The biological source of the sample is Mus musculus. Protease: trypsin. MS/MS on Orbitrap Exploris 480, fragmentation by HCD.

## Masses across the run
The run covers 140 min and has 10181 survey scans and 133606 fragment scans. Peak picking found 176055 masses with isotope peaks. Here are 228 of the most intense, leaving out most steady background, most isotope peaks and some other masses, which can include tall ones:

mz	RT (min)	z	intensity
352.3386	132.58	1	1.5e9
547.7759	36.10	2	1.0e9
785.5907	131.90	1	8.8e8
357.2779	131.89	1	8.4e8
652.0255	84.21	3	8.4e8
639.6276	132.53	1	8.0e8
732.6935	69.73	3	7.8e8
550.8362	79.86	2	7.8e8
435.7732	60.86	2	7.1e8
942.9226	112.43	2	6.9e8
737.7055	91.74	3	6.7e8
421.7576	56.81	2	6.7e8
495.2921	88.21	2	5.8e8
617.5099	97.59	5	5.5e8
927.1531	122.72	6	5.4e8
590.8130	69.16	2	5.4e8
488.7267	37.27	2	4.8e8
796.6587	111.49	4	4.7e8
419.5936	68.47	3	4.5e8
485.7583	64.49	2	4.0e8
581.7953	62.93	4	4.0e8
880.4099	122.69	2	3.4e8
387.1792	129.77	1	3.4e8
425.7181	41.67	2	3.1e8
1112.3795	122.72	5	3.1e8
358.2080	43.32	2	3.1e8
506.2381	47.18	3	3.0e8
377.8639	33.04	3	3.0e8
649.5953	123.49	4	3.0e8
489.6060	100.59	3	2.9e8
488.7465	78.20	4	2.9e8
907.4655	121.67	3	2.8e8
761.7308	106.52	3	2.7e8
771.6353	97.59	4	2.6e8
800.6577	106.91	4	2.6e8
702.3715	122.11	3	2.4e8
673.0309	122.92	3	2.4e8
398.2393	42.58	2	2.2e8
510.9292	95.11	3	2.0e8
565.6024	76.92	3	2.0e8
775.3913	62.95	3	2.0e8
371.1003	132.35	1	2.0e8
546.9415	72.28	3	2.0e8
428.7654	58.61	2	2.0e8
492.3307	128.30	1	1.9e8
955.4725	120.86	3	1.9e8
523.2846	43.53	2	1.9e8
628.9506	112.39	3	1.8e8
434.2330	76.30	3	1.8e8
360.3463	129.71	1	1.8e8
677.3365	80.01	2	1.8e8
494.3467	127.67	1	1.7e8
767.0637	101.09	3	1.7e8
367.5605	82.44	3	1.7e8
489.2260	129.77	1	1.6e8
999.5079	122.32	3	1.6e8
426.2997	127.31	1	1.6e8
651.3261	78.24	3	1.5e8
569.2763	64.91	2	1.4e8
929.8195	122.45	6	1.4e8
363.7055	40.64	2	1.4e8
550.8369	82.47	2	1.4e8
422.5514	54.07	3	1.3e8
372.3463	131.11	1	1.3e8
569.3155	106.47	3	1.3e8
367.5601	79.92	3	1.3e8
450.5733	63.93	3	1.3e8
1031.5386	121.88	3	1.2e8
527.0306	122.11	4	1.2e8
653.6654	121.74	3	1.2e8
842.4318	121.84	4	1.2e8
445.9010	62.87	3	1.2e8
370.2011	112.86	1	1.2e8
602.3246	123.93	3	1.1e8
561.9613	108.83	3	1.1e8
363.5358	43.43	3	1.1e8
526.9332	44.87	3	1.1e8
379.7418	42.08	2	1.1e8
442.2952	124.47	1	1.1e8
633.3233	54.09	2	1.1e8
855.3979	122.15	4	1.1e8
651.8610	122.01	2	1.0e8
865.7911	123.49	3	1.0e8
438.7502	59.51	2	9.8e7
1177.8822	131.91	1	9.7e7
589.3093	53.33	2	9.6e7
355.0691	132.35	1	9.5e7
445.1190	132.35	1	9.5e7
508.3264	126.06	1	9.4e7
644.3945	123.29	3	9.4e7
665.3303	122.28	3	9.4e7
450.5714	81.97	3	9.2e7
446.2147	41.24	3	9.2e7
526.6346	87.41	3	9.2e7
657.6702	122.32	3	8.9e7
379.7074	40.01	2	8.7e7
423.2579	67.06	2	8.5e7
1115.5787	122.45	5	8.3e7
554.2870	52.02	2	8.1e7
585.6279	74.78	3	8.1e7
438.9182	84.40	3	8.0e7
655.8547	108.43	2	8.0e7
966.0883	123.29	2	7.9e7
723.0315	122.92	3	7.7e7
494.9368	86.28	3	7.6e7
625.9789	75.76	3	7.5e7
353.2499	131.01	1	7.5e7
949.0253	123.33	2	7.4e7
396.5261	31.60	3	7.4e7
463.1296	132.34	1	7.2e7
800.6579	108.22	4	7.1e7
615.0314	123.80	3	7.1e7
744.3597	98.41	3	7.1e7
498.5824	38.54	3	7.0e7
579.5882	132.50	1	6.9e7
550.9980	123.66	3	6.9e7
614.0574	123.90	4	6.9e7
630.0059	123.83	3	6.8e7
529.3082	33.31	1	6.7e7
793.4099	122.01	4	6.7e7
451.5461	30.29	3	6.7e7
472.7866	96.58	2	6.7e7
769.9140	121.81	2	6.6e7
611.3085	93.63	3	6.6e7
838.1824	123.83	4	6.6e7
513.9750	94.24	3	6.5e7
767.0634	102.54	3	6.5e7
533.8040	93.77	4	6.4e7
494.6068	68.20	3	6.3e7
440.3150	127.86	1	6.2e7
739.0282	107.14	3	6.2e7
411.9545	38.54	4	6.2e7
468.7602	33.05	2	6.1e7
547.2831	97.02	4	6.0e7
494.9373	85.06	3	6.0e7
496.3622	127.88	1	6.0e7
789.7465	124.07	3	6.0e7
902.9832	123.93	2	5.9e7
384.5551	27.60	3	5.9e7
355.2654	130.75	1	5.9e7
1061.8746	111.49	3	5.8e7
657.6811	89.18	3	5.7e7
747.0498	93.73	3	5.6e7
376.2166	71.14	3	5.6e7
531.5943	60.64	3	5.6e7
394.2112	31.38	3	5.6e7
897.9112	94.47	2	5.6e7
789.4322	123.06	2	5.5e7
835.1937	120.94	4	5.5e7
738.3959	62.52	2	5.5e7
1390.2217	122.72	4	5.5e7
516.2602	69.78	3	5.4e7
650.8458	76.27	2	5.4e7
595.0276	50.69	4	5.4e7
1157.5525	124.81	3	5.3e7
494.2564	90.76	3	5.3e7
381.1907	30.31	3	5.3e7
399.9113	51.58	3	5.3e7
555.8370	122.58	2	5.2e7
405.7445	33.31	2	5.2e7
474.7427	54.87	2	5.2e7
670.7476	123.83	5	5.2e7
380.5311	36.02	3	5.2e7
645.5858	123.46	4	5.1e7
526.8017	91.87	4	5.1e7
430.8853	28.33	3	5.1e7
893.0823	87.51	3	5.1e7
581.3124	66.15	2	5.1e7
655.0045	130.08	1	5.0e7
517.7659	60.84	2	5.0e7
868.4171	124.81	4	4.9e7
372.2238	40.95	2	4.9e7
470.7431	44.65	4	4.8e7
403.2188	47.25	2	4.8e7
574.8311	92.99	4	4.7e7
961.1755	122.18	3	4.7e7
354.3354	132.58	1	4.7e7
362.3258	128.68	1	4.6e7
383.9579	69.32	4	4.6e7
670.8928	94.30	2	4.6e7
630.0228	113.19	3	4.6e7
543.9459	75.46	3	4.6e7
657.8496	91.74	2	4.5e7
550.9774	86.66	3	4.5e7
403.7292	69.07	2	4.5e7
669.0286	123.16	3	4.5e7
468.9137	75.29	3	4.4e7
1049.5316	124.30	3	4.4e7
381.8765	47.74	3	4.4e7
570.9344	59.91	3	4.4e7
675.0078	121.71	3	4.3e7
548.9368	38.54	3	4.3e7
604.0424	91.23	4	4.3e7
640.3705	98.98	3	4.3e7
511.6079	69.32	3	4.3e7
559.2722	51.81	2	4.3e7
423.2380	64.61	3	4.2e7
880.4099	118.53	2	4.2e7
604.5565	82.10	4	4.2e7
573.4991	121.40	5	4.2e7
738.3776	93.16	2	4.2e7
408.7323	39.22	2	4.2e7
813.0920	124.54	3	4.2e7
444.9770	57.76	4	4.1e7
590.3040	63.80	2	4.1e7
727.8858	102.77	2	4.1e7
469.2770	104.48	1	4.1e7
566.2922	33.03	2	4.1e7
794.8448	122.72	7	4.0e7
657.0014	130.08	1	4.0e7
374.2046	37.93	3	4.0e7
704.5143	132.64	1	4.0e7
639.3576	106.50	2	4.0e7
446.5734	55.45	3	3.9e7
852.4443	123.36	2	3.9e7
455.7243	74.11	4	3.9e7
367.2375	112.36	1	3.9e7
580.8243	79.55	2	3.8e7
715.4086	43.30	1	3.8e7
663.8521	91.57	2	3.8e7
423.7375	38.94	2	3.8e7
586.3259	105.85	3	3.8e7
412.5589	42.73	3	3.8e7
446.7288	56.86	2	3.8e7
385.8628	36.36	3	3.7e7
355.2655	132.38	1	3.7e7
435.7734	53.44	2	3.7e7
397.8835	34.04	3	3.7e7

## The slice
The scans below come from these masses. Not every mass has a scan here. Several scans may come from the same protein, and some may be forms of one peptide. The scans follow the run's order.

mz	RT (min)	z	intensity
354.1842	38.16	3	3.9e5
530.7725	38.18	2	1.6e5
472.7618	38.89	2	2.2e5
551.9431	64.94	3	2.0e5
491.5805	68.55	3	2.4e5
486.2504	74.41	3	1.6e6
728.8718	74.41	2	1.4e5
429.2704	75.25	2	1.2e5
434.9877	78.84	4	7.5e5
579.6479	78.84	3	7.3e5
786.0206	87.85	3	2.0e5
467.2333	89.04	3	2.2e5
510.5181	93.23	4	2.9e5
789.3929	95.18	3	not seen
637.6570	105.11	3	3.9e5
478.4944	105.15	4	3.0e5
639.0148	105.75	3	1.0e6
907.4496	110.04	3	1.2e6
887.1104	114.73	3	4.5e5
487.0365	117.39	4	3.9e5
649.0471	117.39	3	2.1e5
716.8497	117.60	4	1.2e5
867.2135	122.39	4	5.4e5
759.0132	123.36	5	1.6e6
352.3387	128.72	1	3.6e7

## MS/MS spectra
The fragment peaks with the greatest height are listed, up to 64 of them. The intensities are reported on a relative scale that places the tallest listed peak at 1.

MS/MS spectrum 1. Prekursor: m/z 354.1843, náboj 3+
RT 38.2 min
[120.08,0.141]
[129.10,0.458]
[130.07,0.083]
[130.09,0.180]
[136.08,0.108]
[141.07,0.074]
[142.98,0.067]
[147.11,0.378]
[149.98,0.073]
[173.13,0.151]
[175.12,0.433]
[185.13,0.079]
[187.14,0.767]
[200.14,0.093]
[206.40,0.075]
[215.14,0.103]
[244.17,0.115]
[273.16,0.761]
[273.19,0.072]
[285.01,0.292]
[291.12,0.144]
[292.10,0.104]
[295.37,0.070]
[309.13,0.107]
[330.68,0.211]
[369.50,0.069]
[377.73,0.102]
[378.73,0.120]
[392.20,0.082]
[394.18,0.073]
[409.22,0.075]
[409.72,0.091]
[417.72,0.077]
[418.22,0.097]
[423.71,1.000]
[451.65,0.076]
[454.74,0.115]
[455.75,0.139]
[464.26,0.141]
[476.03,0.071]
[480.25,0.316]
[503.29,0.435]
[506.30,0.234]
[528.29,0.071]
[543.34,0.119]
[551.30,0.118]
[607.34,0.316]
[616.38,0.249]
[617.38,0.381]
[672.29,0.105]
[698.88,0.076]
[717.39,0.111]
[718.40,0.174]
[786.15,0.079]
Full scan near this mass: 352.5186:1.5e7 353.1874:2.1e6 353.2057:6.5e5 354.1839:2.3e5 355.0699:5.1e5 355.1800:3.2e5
Peaks accounted for: [(423.71, "y7++"), (187.14, "a2+"), (273.16, "y4++"), (175.12, "y1+"), (480.25, "y8++"), (330.68, "y5++"), (215.14, "b2+"), (528.29, "y4-NH3+")]
Likeliest peptide: TLADDVRDR (confidence 98%)

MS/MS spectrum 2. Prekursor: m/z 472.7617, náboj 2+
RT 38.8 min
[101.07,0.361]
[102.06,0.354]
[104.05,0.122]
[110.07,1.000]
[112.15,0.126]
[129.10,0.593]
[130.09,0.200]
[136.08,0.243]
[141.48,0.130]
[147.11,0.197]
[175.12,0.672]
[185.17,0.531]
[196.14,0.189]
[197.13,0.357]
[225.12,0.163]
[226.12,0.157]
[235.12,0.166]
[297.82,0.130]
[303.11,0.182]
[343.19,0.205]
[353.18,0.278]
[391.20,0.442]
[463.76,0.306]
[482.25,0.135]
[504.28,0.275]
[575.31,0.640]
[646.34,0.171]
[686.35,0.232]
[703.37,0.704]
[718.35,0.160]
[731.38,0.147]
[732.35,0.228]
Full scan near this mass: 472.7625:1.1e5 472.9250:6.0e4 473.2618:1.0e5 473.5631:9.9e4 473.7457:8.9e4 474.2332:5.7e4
Peaks accounted for: [(703.37, "y6+"), (175.12, "y1+"), (575.31, "y5+"), (391.20, "y3+"), (101.07, "a1+"), (102.06, "imm. E"), (463.76, "p-H2O++"), (353.18, "b3-NH3+"), (504.28, "y4+"), (686.35, "y6-NH3+"), (343.19, "y6-H2O++"), (225.12, "b2-NH3+")]
Likeliest peptide: QLQAISER (confidence 95%)

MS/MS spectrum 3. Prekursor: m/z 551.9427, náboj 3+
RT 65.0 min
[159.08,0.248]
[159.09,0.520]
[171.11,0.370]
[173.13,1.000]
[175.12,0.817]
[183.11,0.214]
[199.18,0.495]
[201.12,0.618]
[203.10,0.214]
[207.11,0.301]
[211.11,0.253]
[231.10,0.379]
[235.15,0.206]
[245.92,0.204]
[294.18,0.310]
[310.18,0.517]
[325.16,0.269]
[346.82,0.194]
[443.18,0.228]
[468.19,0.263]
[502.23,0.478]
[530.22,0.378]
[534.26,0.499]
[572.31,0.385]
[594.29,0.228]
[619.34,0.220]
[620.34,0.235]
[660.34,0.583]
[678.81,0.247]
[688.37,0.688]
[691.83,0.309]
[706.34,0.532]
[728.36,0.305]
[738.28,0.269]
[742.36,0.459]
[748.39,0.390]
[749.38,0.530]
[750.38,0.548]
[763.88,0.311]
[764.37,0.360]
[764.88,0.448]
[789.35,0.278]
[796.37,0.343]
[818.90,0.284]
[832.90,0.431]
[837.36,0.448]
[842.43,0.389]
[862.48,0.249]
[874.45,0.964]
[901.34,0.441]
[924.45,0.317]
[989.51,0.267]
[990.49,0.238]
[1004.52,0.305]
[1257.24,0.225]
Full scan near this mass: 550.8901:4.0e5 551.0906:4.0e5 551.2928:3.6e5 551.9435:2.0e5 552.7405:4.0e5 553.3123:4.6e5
Peaks accounted for: [(175.12, "y1+"), (742.36, "y12++"), (171.11, "b2+"), (796.37, "y6+"), (924.45, "y7+"), (691.83, "b12++"), (325.16, "y5-H2O++")]
Likeliest peptide: AVTEETVKEFM(ox)TPR (confidence 90%)

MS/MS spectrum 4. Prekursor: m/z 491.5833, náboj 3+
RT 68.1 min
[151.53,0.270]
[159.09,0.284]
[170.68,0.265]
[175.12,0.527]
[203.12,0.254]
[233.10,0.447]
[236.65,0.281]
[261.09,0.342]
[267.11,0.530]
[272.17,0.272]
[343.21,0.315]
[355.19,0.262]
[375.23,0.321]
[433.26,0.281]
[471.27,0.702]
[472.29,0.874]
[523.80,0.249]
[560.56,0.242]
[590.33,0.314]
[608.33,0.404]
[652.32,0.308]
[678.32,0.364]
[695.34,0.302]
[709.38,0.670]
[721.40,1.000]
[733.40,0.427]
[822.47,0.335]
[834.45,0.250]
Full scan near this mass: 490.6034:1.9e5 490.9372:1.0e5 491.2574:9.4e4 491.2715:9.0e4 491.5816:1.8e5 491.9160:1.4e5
Peaks accounted for: [(471.27, "y4+"), (709.38, "y6+"), (267.11, "a2+"), (175.12, "y1+"), (608.33, "y5+"), (822.47, "y7+"), (343.21, "y3+"), (272.17, "y2+"), (355.19, "y6++"), (523.80, "y9-H2O++")]
Likeliest peptide: M(ox)FNELLTHQAPR (confidence 99%)

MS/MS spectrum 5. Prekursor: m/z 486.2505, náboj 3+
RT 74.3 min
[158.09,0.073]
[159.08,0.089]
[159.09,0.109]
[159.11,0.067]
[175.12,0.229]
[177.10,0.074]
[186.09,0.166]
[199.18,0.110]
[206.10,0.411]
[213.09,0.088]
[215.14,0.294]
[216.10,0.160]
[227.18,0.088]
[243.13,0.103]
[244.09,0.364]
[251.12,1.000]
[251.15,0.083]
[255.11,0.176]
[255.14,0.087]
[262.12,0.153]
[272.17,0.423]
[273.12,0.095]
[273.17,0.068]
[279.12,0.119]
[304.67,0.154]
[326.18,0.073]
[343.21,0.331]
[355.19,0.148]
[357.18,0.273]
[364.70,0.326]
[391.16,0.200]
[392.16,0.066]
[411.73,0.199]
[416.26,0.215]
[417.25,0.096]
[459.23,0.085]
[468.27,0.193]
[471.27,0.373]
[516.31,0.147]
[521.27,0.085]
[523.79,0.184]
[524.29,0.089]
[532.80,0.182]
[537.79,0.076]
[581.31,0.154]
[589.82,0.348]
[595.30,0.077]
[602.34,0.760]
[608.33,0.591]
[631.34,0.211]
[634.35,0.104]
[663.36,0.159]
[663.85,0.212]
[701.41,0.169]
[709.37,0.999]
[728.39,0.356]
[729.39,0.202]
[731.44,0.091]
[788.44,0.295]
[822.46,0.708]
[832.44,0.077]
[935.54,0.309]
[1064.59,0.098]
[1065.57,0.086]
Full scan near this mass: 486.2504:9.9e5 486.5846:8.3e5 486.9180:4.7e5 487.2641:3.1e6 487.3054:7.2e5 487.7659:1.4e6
Against scan 4, this peptide measures about 16.00 Da lighter. The peaks in common include that scan's y1+, y2+, y3+, y4+, y5+, y6+, y6++ and y7+.
Peaks accounted for: [(251.12, "a2+"), (709.37, "y6+"), (822.46, "y7+"), (608.33, "y5+"), (272.17, "y2+"), (471.27, "y4+"), (244.09, "int(NE)"), (589.82, "y10++"), (343.21, "y3+"), (935.54, "y8+"), (215.14, "int(LT)"), (357.18, "int(NEL)"), (175.12, "y1+"), (663.85, "y11++ iso1"), (391.16, "int(FNE)"), (411.73, "y7++"), (468.27, "y8++"), (523.79, "y9-H2O++"), (532.80, "y9++"), (216.10, "int(NE-CO)"), (663.36, "y11++"), (581.31, "y10-NH3++"), (304.67, "y5++"), (262.12, "int(FN)"), (355.19, "y6++"), (279.12, "b2+"), (199.18, "int(LL-CO)"), (243.13, "int(EL)"), (1064.59, "y9+"), (524.29, "y9-NH3++"), (227.18, "int(LL)"), (255.14, "y2-NH3+"), (158.09, "y1-NH3+"), (326.18, "y3-NH3+")]
Likeliest peptide: MFNELLTHQAPR (confidence 99%)

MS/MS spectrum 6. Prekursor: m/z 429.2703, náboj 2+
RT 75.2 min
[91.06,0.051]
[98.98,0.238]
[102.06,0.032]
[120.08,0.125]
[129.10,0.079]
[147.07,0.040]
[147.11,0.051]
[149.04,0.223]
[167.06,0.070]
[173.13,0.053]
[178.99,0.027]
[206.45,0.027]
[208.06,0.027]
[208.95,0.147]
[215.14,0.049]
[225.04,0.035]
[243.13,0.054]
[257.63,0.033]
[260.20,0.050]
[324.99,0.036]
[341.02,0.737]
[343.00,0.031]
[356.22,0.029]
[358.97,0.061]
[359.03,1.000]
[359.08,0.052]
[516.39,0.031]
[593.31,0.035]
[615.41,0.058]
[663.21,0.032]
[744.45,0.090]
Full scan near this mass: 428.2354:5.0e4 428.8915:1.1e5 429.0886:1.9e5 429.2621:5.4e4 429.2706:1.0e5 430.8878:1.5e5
Peaks accounted for: [(744.45, "y6+"), (129.10, "y1-H2O+"), (615.41, "y5+"), (243.13, "b2+"), (147.11, "y1+"), (260.20, "y2+"), (215.14, "a2+"), (102.06, "imm. E")]
Likeliest peptide: LEELLIK (confidence 45%); else LELLELK (confidence 30%)
The fragments do not clearly separate these candidates.

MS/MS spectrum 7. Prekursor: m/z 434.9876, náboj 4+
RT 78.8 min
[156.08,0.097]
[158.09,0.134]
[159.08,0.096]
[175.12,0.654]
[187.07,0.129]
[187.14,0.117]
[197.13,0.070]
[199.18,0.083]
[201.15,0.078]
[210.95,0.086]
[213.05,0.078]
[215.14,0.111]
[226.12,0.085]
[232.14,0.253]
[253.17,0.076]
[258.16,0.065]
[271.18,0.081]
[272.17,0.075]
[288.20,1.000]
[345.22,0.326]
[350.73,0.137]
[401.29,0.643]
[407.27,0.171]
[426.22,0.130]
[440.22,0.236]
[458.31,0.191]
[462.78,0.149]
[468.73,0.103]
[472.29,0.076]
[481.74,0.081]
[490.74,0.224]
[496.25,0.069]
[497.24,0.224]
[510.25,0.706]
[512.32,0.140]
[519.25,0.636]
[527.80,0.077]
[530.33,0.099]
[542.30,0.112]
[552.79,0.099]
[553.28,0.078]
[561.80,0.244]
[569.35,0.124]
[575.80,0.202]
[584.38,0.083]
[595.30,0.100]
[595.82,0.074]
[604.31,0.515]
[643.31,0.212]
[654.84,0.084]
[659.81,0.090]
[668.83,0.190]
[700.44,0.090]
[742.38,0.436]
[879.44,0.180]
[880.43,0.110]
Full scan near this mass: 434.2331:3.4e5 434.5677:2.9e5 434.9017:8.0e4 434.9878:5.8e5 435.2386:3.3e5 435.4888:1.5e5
Peaks accounted for: [(288.20, "y2+"), (510.25, "b9-H2O++"), (175.12, "y1+"), (401.29, "y3+"), (519.25, "b9++"), (604.31, "b11++"), (742.38, "b6+"), (440.22, "b7++"), (490.74, "b8++"), (497.24, "b4-NH3+"), (643.31, "b5+"), (575.80, "b10++"), (668.83, "b12++"), (879.44, "b7+"), (512.32, "y4-H2O+"), (350.73, "y6++"), (158.09, "y1-NH3+"), (187.07, "int(GE)"), (569.35, "y5-H2O+"), (595.30, "b11-H2O++"), (530.33, "y4+"), (159.08, "int(TG)"), (659.81, "b12-H2O++"), (700.44, "y6+"), (271.18, "y2-NH3+"), (481.74, "b8-H2O++"), (201.15, "y3++"), (253.17, "b2-NH3+"), (496.25, "b4-H2O+")]
Likeliest peptide: LRDEEVHTGLGELLR (confidence 99%)

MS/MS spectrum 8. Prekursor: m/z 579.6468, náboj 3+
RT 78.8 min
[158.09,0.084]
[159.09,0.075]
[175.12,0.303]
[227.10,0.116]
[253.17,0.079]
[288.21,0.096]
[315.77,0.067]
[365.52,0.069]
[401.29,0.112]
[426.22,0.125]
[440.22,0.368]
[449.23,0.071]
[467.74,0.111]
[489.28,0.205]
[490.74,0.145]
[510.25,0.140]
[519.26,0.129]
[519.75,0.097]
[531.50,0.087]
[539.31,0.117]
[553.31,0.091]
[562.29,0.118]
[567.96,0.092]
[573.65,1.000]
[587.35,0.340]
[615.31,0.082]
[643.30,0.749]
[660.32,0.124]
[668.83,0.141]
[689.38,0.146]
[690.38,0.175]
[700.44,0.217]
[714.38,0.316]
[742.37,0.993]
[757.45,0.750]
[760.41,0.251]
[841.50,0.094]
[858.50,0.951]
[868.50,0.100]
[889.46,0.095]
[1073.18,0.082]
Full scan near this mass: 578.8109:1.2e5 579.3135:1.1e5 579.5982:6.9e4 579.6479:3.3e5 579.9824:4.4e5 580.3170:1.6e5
The same neutral mass as scan 7, at another charge and at about the same time. The peaks in common include that scan's b7++, b8++, b9++, b12++, y1+, y2+, y3+ and y6+.
Peaks accounted for: [(573.65, "p-H2O+++"), (742.37, "b6+"), (858.50, "y8+"), (757.45, "y7+"), (643.30, "b5+"), (440.22, "b7++"), (587.35, "y5+"), (714.38, "a6+"), (175.12, "y1+"), (700.44, "y6+"), (489.28, "y9-H2O++"), (490.74, "b8++"), (668.83, "b12++"), (510.25, "b9-H2O++"), (519.26, "b9++"), (660.32, "b12-NH3++"), (539.31, "y10-NH3++"), (401.29, "y3+"), (288.21, "y2+"), (158.09, "y1-NH3+"), (615.31, "a5+"), (253.17, "b2-NH3+")]
Likeliest peptide: LRDEEVHTGLGELLR (confidence 99%)

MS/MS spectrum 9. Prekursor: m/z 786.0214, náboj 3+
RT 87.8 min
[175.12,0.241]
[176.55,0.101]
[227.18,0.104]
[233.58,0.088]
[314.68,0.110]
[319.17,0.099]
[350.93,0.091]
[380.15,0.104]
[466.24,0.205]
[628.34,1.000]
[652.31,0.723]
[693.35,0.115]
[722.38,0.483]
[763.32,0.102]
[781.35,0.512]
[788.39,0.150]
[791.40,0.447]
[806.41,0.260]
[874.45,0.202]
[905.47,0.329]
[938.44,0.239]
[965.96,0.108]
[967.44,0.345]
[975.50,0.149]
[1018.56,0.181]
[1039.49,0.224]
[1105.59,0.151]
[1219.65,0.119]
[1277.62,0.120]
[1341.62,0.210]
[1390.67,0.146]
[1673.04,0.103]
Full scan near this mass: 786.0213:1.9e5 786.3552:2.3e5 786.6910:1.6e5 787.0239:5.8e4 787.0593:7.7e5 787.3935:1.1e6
Peaks accounted for: [(652.31, "y6+"), (781.35, "y7+"), (967.44, "y8+"), (175.12, "y1+"), (938.44, "b8-NH3+"), (466.24, "y4+"), (227.18, "b2+"), (319.17, "y3+")]
Likeliest peptide: ILNKENQDDDGFWEGEFSGR (confidence 90%)

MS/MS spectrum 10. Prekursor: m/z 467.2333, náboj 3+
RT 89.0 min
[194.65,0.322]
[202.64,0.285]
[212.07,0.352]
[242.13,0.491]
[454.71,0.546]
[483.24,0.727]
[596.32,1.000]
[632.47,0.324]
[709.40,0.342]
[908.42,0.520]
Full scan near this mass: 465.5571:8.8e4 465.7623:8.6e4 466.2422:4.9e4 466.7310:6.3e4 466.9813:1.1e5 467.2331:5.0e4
Peaks accounted for: [(596.32, "y5+"), (483.24, "y4+"), (242.13, "y4++"), (212.07, "b2-NH3+"), (709.40, "y6+")]
Likeliest peptide: NNFEWILHGNR (confidence 90%)

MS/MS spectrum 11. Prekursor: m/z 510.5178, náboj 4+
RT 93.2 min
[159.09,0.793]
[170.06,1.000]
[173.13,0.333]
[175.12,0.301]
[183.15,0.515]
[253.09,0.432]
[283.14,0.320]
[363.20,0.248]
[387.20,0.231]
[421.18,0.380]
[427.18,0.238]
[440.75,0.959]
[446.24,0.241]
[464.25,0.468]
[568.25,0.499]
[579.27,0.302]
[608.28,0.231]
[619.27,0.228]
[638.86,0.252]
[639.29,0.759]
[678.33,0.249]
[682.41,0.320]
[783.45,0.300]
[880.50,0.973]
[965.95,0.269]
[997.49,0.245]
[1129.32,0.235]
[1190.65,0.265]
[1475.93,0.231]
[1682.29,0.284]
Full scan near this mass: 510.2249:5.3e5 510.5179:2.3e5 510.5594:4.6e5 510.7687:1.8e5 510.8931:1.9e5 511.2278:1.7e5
Peaks accounted for: [(880.50, "y7+"), (440.75, "y7++"), (639.29, "b6+"), (568.25, "b5+"), (253.09, "b2+"), (421.18, "b4+"), (682.41, "y5+"), (783.45, "y6+"), (1190.65, "y9+"), (387.20, "int(PAFA)")]
Likeliest peptide: DHPAFAPLYFPTELHRK (confidence 99%)

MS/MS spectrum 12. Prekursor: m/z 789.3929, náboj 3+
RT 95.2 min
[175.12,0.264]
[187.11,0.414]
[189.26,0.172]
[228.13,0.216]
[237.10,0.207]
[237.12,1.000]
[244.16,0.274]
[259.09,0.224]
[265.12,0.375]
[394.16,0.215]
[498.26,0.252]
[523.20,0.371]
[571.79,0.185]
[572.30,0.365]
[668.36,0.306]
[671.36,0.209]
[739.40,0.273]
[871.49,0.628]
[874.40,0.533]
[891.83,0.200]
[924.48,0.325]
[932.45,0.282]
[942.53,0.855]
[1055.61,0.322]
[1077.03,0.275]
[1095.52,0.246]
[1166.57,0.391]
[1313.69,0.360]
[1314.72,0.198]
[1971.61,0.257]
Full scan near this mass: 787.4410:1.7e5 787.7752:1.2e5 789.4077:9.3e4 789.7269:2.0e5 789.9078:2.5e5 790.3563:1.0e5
Peaks accounted for: no assignments
Likeliest peptide: unknown

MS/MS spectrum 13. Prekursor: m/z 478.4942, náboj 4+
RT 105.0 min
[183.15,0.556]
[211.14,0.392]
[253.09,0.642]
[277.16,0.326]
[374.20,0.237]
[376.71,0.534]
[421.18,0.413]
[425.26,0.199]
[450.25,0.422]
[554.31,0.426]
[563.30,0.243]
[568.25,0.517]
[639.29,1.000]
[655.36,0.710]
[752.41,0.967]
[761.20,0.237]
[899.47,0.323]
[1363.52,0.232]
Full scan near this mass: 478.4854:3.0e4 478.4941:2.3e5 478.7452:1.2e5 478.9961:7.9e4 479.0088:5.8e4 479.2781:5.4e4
Against scan 11, this peptide measures about 128.09 Da lighter. The peaks in common include that scan's b2+, b4+, b5+ and b6+. Shifted by that mass, divided by the ion's charge: that scan's y5+ to 554.31 (y4+ here), y6+ to 655.36 (y5+ here), y7+ to 752.41 (y6+ here), y7++ to 376.71 (y6++ here).
Peaks accounted for: [(639.29, "b6+"), (752.41, "y6+"), (655.36, "y5+"), (253.09, "b2+"), (183.15, "int(PL-CO)"), (376.71, "y6++"), (568.25, "b5+"), (554.31, "y4+"), (450.25, "y7++"), (421.18, "b4+"), (211.14, "int(PL)"), (277.16, "int(LY)"), (899.47, "y7+"), (425.26, "y3+")]
Likeliest peptide: DHPAFAPLYFPTELHR (confidence 99%)

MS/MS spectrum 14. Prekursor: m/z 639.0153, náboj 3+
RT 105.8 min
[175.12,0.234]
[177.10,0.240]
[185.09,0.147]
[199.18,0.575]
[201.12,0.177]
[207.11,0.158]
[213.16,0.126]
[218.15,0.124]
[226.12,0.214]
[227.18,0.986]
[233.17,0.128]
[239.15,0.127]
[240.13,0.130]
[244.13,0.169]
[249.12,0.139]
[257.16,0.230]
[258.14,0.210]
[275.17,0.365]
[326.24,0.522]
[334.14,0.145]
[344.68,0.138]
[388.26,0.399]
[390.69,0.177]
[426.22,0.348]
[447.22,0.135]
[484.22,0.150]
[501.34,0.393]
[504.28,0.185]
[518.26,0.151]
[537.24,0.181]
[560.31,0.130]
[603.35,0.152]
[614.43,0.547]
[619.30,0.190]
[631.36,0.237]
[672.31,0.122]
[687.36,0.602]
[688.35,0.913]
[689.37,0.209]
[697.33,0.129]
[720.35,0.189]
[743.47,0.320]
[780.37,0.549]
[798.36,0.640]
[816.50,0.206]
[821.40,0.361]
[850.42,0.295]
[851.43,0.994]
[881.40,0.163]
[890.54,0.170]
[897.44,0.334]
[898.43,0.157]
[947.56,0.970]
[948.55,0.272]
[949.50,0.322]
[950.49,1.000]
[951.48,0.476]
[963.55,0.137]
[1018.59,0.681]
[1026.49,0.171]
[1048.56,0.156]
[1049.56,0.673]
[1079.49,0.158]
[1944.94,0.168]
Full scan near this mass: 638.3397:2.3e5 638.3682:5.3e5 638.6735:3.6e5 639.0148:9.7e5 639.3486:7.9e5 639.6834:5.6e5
Peaks accounted for: [(947.56, "y8+"), (1018.59, "y9+"), (798.36, "b8+"), (780.37, "b8-H2O+"), (614.43, "y5+"), (388.26, "y3+"), (501.34, "y4+"), (275.17, "y2+"), (897.44, "b9+"), (743.47, "y6+"), (257.16, "y2-H2O+"), (226.12, "b2-H2O+"), (258.14, "y2-NH3+"), (390.69, "b8-H2O++"), (890.54, "y7+"), (244.13, "b2+"), (334.14, "int(GFE)"), (697.33, "b7+")]
Likeliest peptide: KDPQGNGTVAGFELLLQK (confidence 99%)
Another precursor seems to contribute: LLVVYPWTQR (2+, m/z 637.87): y1+ 175.12, b2+ 227.18, b3+ 326.24, y5+ 687.36, y6+ 850.42, y7+ 949.50, y8+ 1048.56

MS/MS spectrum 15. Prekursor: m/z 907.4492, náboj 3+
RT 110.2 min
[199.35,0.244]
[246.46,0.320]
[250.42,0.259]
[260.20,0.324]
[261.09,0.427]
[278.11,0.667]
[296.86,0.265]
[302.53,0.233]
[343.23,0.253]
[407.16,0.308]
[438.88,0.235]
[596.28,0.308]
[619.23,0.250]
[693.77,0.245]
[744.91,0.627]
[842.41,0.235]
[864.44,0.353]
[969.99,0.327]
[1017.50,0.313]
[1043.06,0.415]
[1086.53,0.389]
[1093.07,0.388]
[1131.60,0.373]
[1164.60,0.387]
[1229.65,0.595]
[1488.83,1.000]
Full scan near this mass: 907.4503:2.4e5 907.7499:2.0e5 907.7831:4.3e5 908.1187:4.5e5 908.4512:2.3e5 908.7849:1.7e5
Peaks accounted for: [(1488.83, "y13+"), (278.11, "b2+"), (744.91, "y13++"), (261.09, "b2-NH3+"), (1093.07, "y19++"), (1164.60, "y10+"), (260.20, "y2+"), (407.16, "b3+"), (619.23, "b5-H2O+")]
Likeliest peptide: YNEETFGYEVPVKEEGDYVLVLK (confidence 90%)

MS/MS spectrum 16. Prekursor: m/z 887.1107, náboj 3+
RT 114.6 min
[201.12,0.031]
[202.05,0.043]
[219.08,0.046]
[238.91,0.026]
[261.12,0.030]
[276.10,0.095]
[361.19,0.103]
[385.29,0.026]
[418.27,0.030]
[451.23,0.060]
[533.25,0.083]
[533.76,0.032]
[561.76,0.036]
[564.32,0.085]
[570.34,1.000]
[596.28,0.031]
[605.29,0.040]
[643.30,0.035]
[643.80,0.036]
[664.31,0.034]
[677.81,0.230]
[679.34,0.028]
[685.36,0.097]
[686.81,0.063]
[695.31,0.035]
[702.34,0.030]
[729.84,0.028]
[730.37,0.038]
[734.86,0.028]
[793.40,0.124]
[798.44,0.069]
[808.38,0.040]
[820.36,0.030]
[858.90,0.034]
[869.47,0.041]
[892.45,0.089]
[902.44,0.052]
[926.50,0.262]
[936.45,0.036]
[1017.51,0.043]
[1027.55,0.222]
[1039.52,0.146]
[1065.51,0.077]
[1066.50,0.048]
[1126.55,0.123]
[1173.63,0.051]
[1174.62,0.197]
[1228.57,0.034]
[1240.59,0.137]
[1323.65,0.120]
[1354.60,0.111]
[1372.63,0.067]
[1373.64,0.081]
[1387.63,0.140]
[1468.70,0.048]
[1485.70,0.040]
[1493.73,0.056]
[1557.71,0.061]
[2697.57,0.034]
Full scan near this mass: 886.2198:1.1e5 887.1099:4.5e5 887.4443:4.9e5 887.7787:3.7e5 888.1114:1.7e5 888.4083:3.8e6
Peaks accounted for: [(570.34, "y5+"), (926.50, "y9+"), (677.81, "b12-H2O++"), (1027.55, "y10+"), (1174.62, "y11+"), (1354.60, "b12-H2O+"), (685.36, "y6+"), (533.25, "b9++"), (1373.64, "b12+ iso1"), (1065.51, "b9+"), (798.44, "y7+"), (1372.63, "b12+"), (686.81, "b12++"), (1468.70, "b13-NH3+"), (869.47, "y8+"), (1485.70, "b13+"), (808.38, "b7+"), (936.45, "b8+"), (643.80, "b11++ iso1"), (695.31, "b6+"), (643.30, "b11++"), (858.90, "b15-NH3++"), (1228.57, "b10+"), (201.12, "int(SI)"), (261.12, "b2+")]
Likeliest peptide: YPAPEHLQEYGSIFTGALDPGLQR (confidence 99%)

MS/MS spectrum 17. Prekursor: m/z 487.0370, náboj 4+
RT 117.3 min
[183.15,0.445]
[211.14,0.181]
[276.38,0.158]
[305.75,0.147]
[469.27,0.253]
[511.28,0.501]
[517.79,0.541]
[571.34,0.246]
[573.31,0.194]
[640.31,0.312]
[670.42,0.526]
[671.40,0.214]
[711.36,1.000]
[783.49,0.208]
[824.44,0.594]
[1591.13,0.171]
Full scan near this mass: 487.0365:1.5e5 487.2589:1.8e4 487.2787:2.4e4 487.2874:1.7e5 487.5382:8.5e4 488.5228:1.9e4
Peaks accounted for: [(711.36, "y6+"), (824.44, "y7+"), (517.79, "y9++"), (670.42, "b6+"), (511.28, "y4+"), (183.15, "int(PL-CO)"), (640.31, "y5+"), (469.27, "y8++"), (571.34, "b5+"), (783.49, "b7+"), (573.31, "y10-NH3++"), (211.14, "int(PL)")]
Likeliest peptide: KTLIDVLQPLIAEHQAR (confidence 99%)

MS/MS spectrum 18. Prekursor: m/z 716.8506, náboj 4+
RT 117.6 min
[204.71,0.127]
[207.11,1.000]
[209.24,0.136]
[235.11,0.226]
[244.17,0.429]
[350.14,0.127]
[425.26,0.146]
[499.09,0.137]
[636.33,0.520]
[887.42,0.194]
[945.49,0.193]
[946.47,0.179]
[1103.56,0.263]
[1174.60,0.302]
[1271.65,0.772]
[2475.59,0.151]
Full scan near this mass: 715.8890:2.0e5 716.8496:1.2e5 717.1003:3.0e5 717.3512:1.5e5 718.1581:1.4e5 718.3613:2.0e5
Peaks accounted for: [(207.11, "a2+"), (1271.65, "y11+"), (636.33, "y11++"), (1174.60, "y10+"), (1103.56, "y9+"), (235.11, "b2+"), (945.49, "y7+"), (425.26, "y3+"), (350.14, "b3+")]
Likeliest peptide: SFDPFADATKGDDLLPAGTEDYIHIR (confidence 90%)

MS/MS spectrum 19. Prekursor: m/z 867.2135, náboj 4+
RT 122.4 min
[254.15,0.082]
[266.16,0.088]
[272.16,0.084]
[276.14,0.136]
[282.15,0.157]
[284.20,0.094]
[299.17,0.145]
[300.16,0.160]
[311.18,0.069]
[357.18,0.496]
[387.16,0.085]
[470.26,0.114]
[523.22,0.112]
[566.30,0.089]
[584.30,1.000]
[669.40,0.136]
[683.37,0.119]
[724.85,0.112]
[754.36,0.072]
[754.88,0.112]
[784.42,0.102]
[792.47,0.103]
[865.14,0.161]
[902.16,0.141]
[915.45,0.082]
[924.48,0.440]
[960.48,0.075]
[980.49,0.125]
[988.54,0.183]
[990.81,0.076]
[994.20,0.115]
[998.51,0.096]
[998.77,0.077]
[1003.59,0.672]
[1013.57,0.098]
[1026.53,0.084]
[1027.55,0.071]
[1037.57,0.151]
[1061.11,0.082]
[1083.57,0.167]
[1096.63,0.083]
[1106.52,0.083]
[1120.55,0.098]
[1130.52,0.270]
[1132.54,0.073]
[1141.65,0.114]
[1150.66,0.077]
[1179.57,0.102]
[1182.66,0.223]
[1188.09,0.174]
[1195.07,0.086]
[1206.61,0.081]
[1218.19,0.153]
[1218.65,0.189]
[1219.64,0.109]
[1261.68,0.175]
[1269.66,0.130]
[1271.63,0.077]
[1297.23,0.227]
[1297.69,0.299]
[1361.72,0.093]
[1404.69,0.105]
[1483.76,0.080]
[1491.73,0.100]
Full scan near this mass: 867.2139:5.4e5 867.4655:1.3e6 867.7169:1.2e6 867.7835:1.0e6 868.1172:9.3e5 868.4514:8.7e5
Peaks accounted for: [(1003.59, "y17++"), (357.18, "b4+"), (1182.66, "y21++"), (988.54, "y8+"), (1261.68, "y23++"), (865.14, "y24+++"), (300.16, "b3+"), (282.15, "b3-H2O+"), (1218.19, "y22++"), (299.17, "int(GLQ)"), (669.40, "y17+++"), (470.26, "b5+"), (284.20, "int(LLG)"), (272.16, "a3+"), (1096.63, "y19++"), (1061.11, "y18++"), (311.18, "y7+++")]
Likeliest peptide: (ac)-ASVGLQFQASAGDADPQSRPLLLLGQLQHLHR (confidence 90%)

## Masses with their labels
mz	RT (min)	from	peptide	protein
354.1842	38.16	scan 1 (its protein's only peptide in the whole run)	TLADDVRDR	Diaph2 (rests on one peptide)
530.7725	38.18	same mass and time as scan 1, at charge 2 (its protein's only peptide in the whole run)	TLADDVRDR	Diaph2 (rests on one peptide)
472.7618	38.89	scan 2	QLQAISER	Washc1
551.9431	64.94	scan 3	AVTEETVKEFM(ox)TPR	Wars1
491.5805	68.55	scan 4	M(ox)FNELLTHQAPR	Hpgds
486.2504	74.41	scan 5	MFNELLTHQAPR	Hpgds
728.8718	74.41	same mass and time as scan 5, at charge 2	MFNELLTHQAPR	Hpgds
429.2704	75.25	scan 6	LEELLIK (only a guess)	-
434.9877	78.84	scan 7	LRDEEVHTGLGELLR	Serpinh1
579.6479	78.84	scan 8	LRDEEVHTGLGELLR	Serpinh1
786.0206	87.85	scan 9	ILNKENQDDDGFWEGEFSGR	Fchsd2
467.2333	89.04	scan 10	NNFEWILHGNR	Zc3hav1
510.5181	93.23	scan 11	DHPAFAPLYFPTELHRK	Hmox2
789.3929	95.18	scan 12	no label	-
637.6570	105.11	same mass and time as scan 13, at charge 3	DHPAFAPLYFPTELHR	Hmox2
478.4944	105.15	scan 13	DHPAFAPLYFPTELHR	Hmox2
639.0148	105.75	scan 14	KDPQGNGTVAGFELLLQK	Gas7
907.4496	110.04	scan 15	YNEETFGYEVPVKEEGDYVLVLK	Mlec
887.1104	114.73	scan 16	YPAPEHLQEYGSIFTGALDPGLQR	Washc1
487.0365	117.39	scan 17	KTLIDVLQPLIAEHQAR	Wars1
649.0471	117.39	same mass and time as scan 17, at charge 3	KTLIDVLQPLIAEHQAR	Wars1
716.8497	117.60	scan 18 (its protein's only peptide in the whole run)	SFDPFADATKGDDLLPAGTEDYIHIR	Eif1b (rests on one peptide)
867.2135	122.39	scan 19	(ac)-ASVGLQFQASAGDADPQSRPLLLLGQLQHLHR	Npepl1
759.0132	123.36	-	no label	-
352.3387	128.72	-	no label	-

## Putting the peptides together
- Scans 2 and 16: 2 peptides of WASH complex subunit 1 (Washc1, Q8VDD8). These scans cover residues 61-68 and 94-117 of its 475 residues.
- Scans 3 and 17: 2 peptides of Tryptophan--tRNA ligase, cytoplasmic (Wars1, P32921). These scans cover residues 436-452 and 455-468 of its 481 residues.
- Scans 11 and 13: 2 peptides of Heme oxygenase 2 (Hmox2, O70252). These scans cover residues 89-105 of its 315 residues.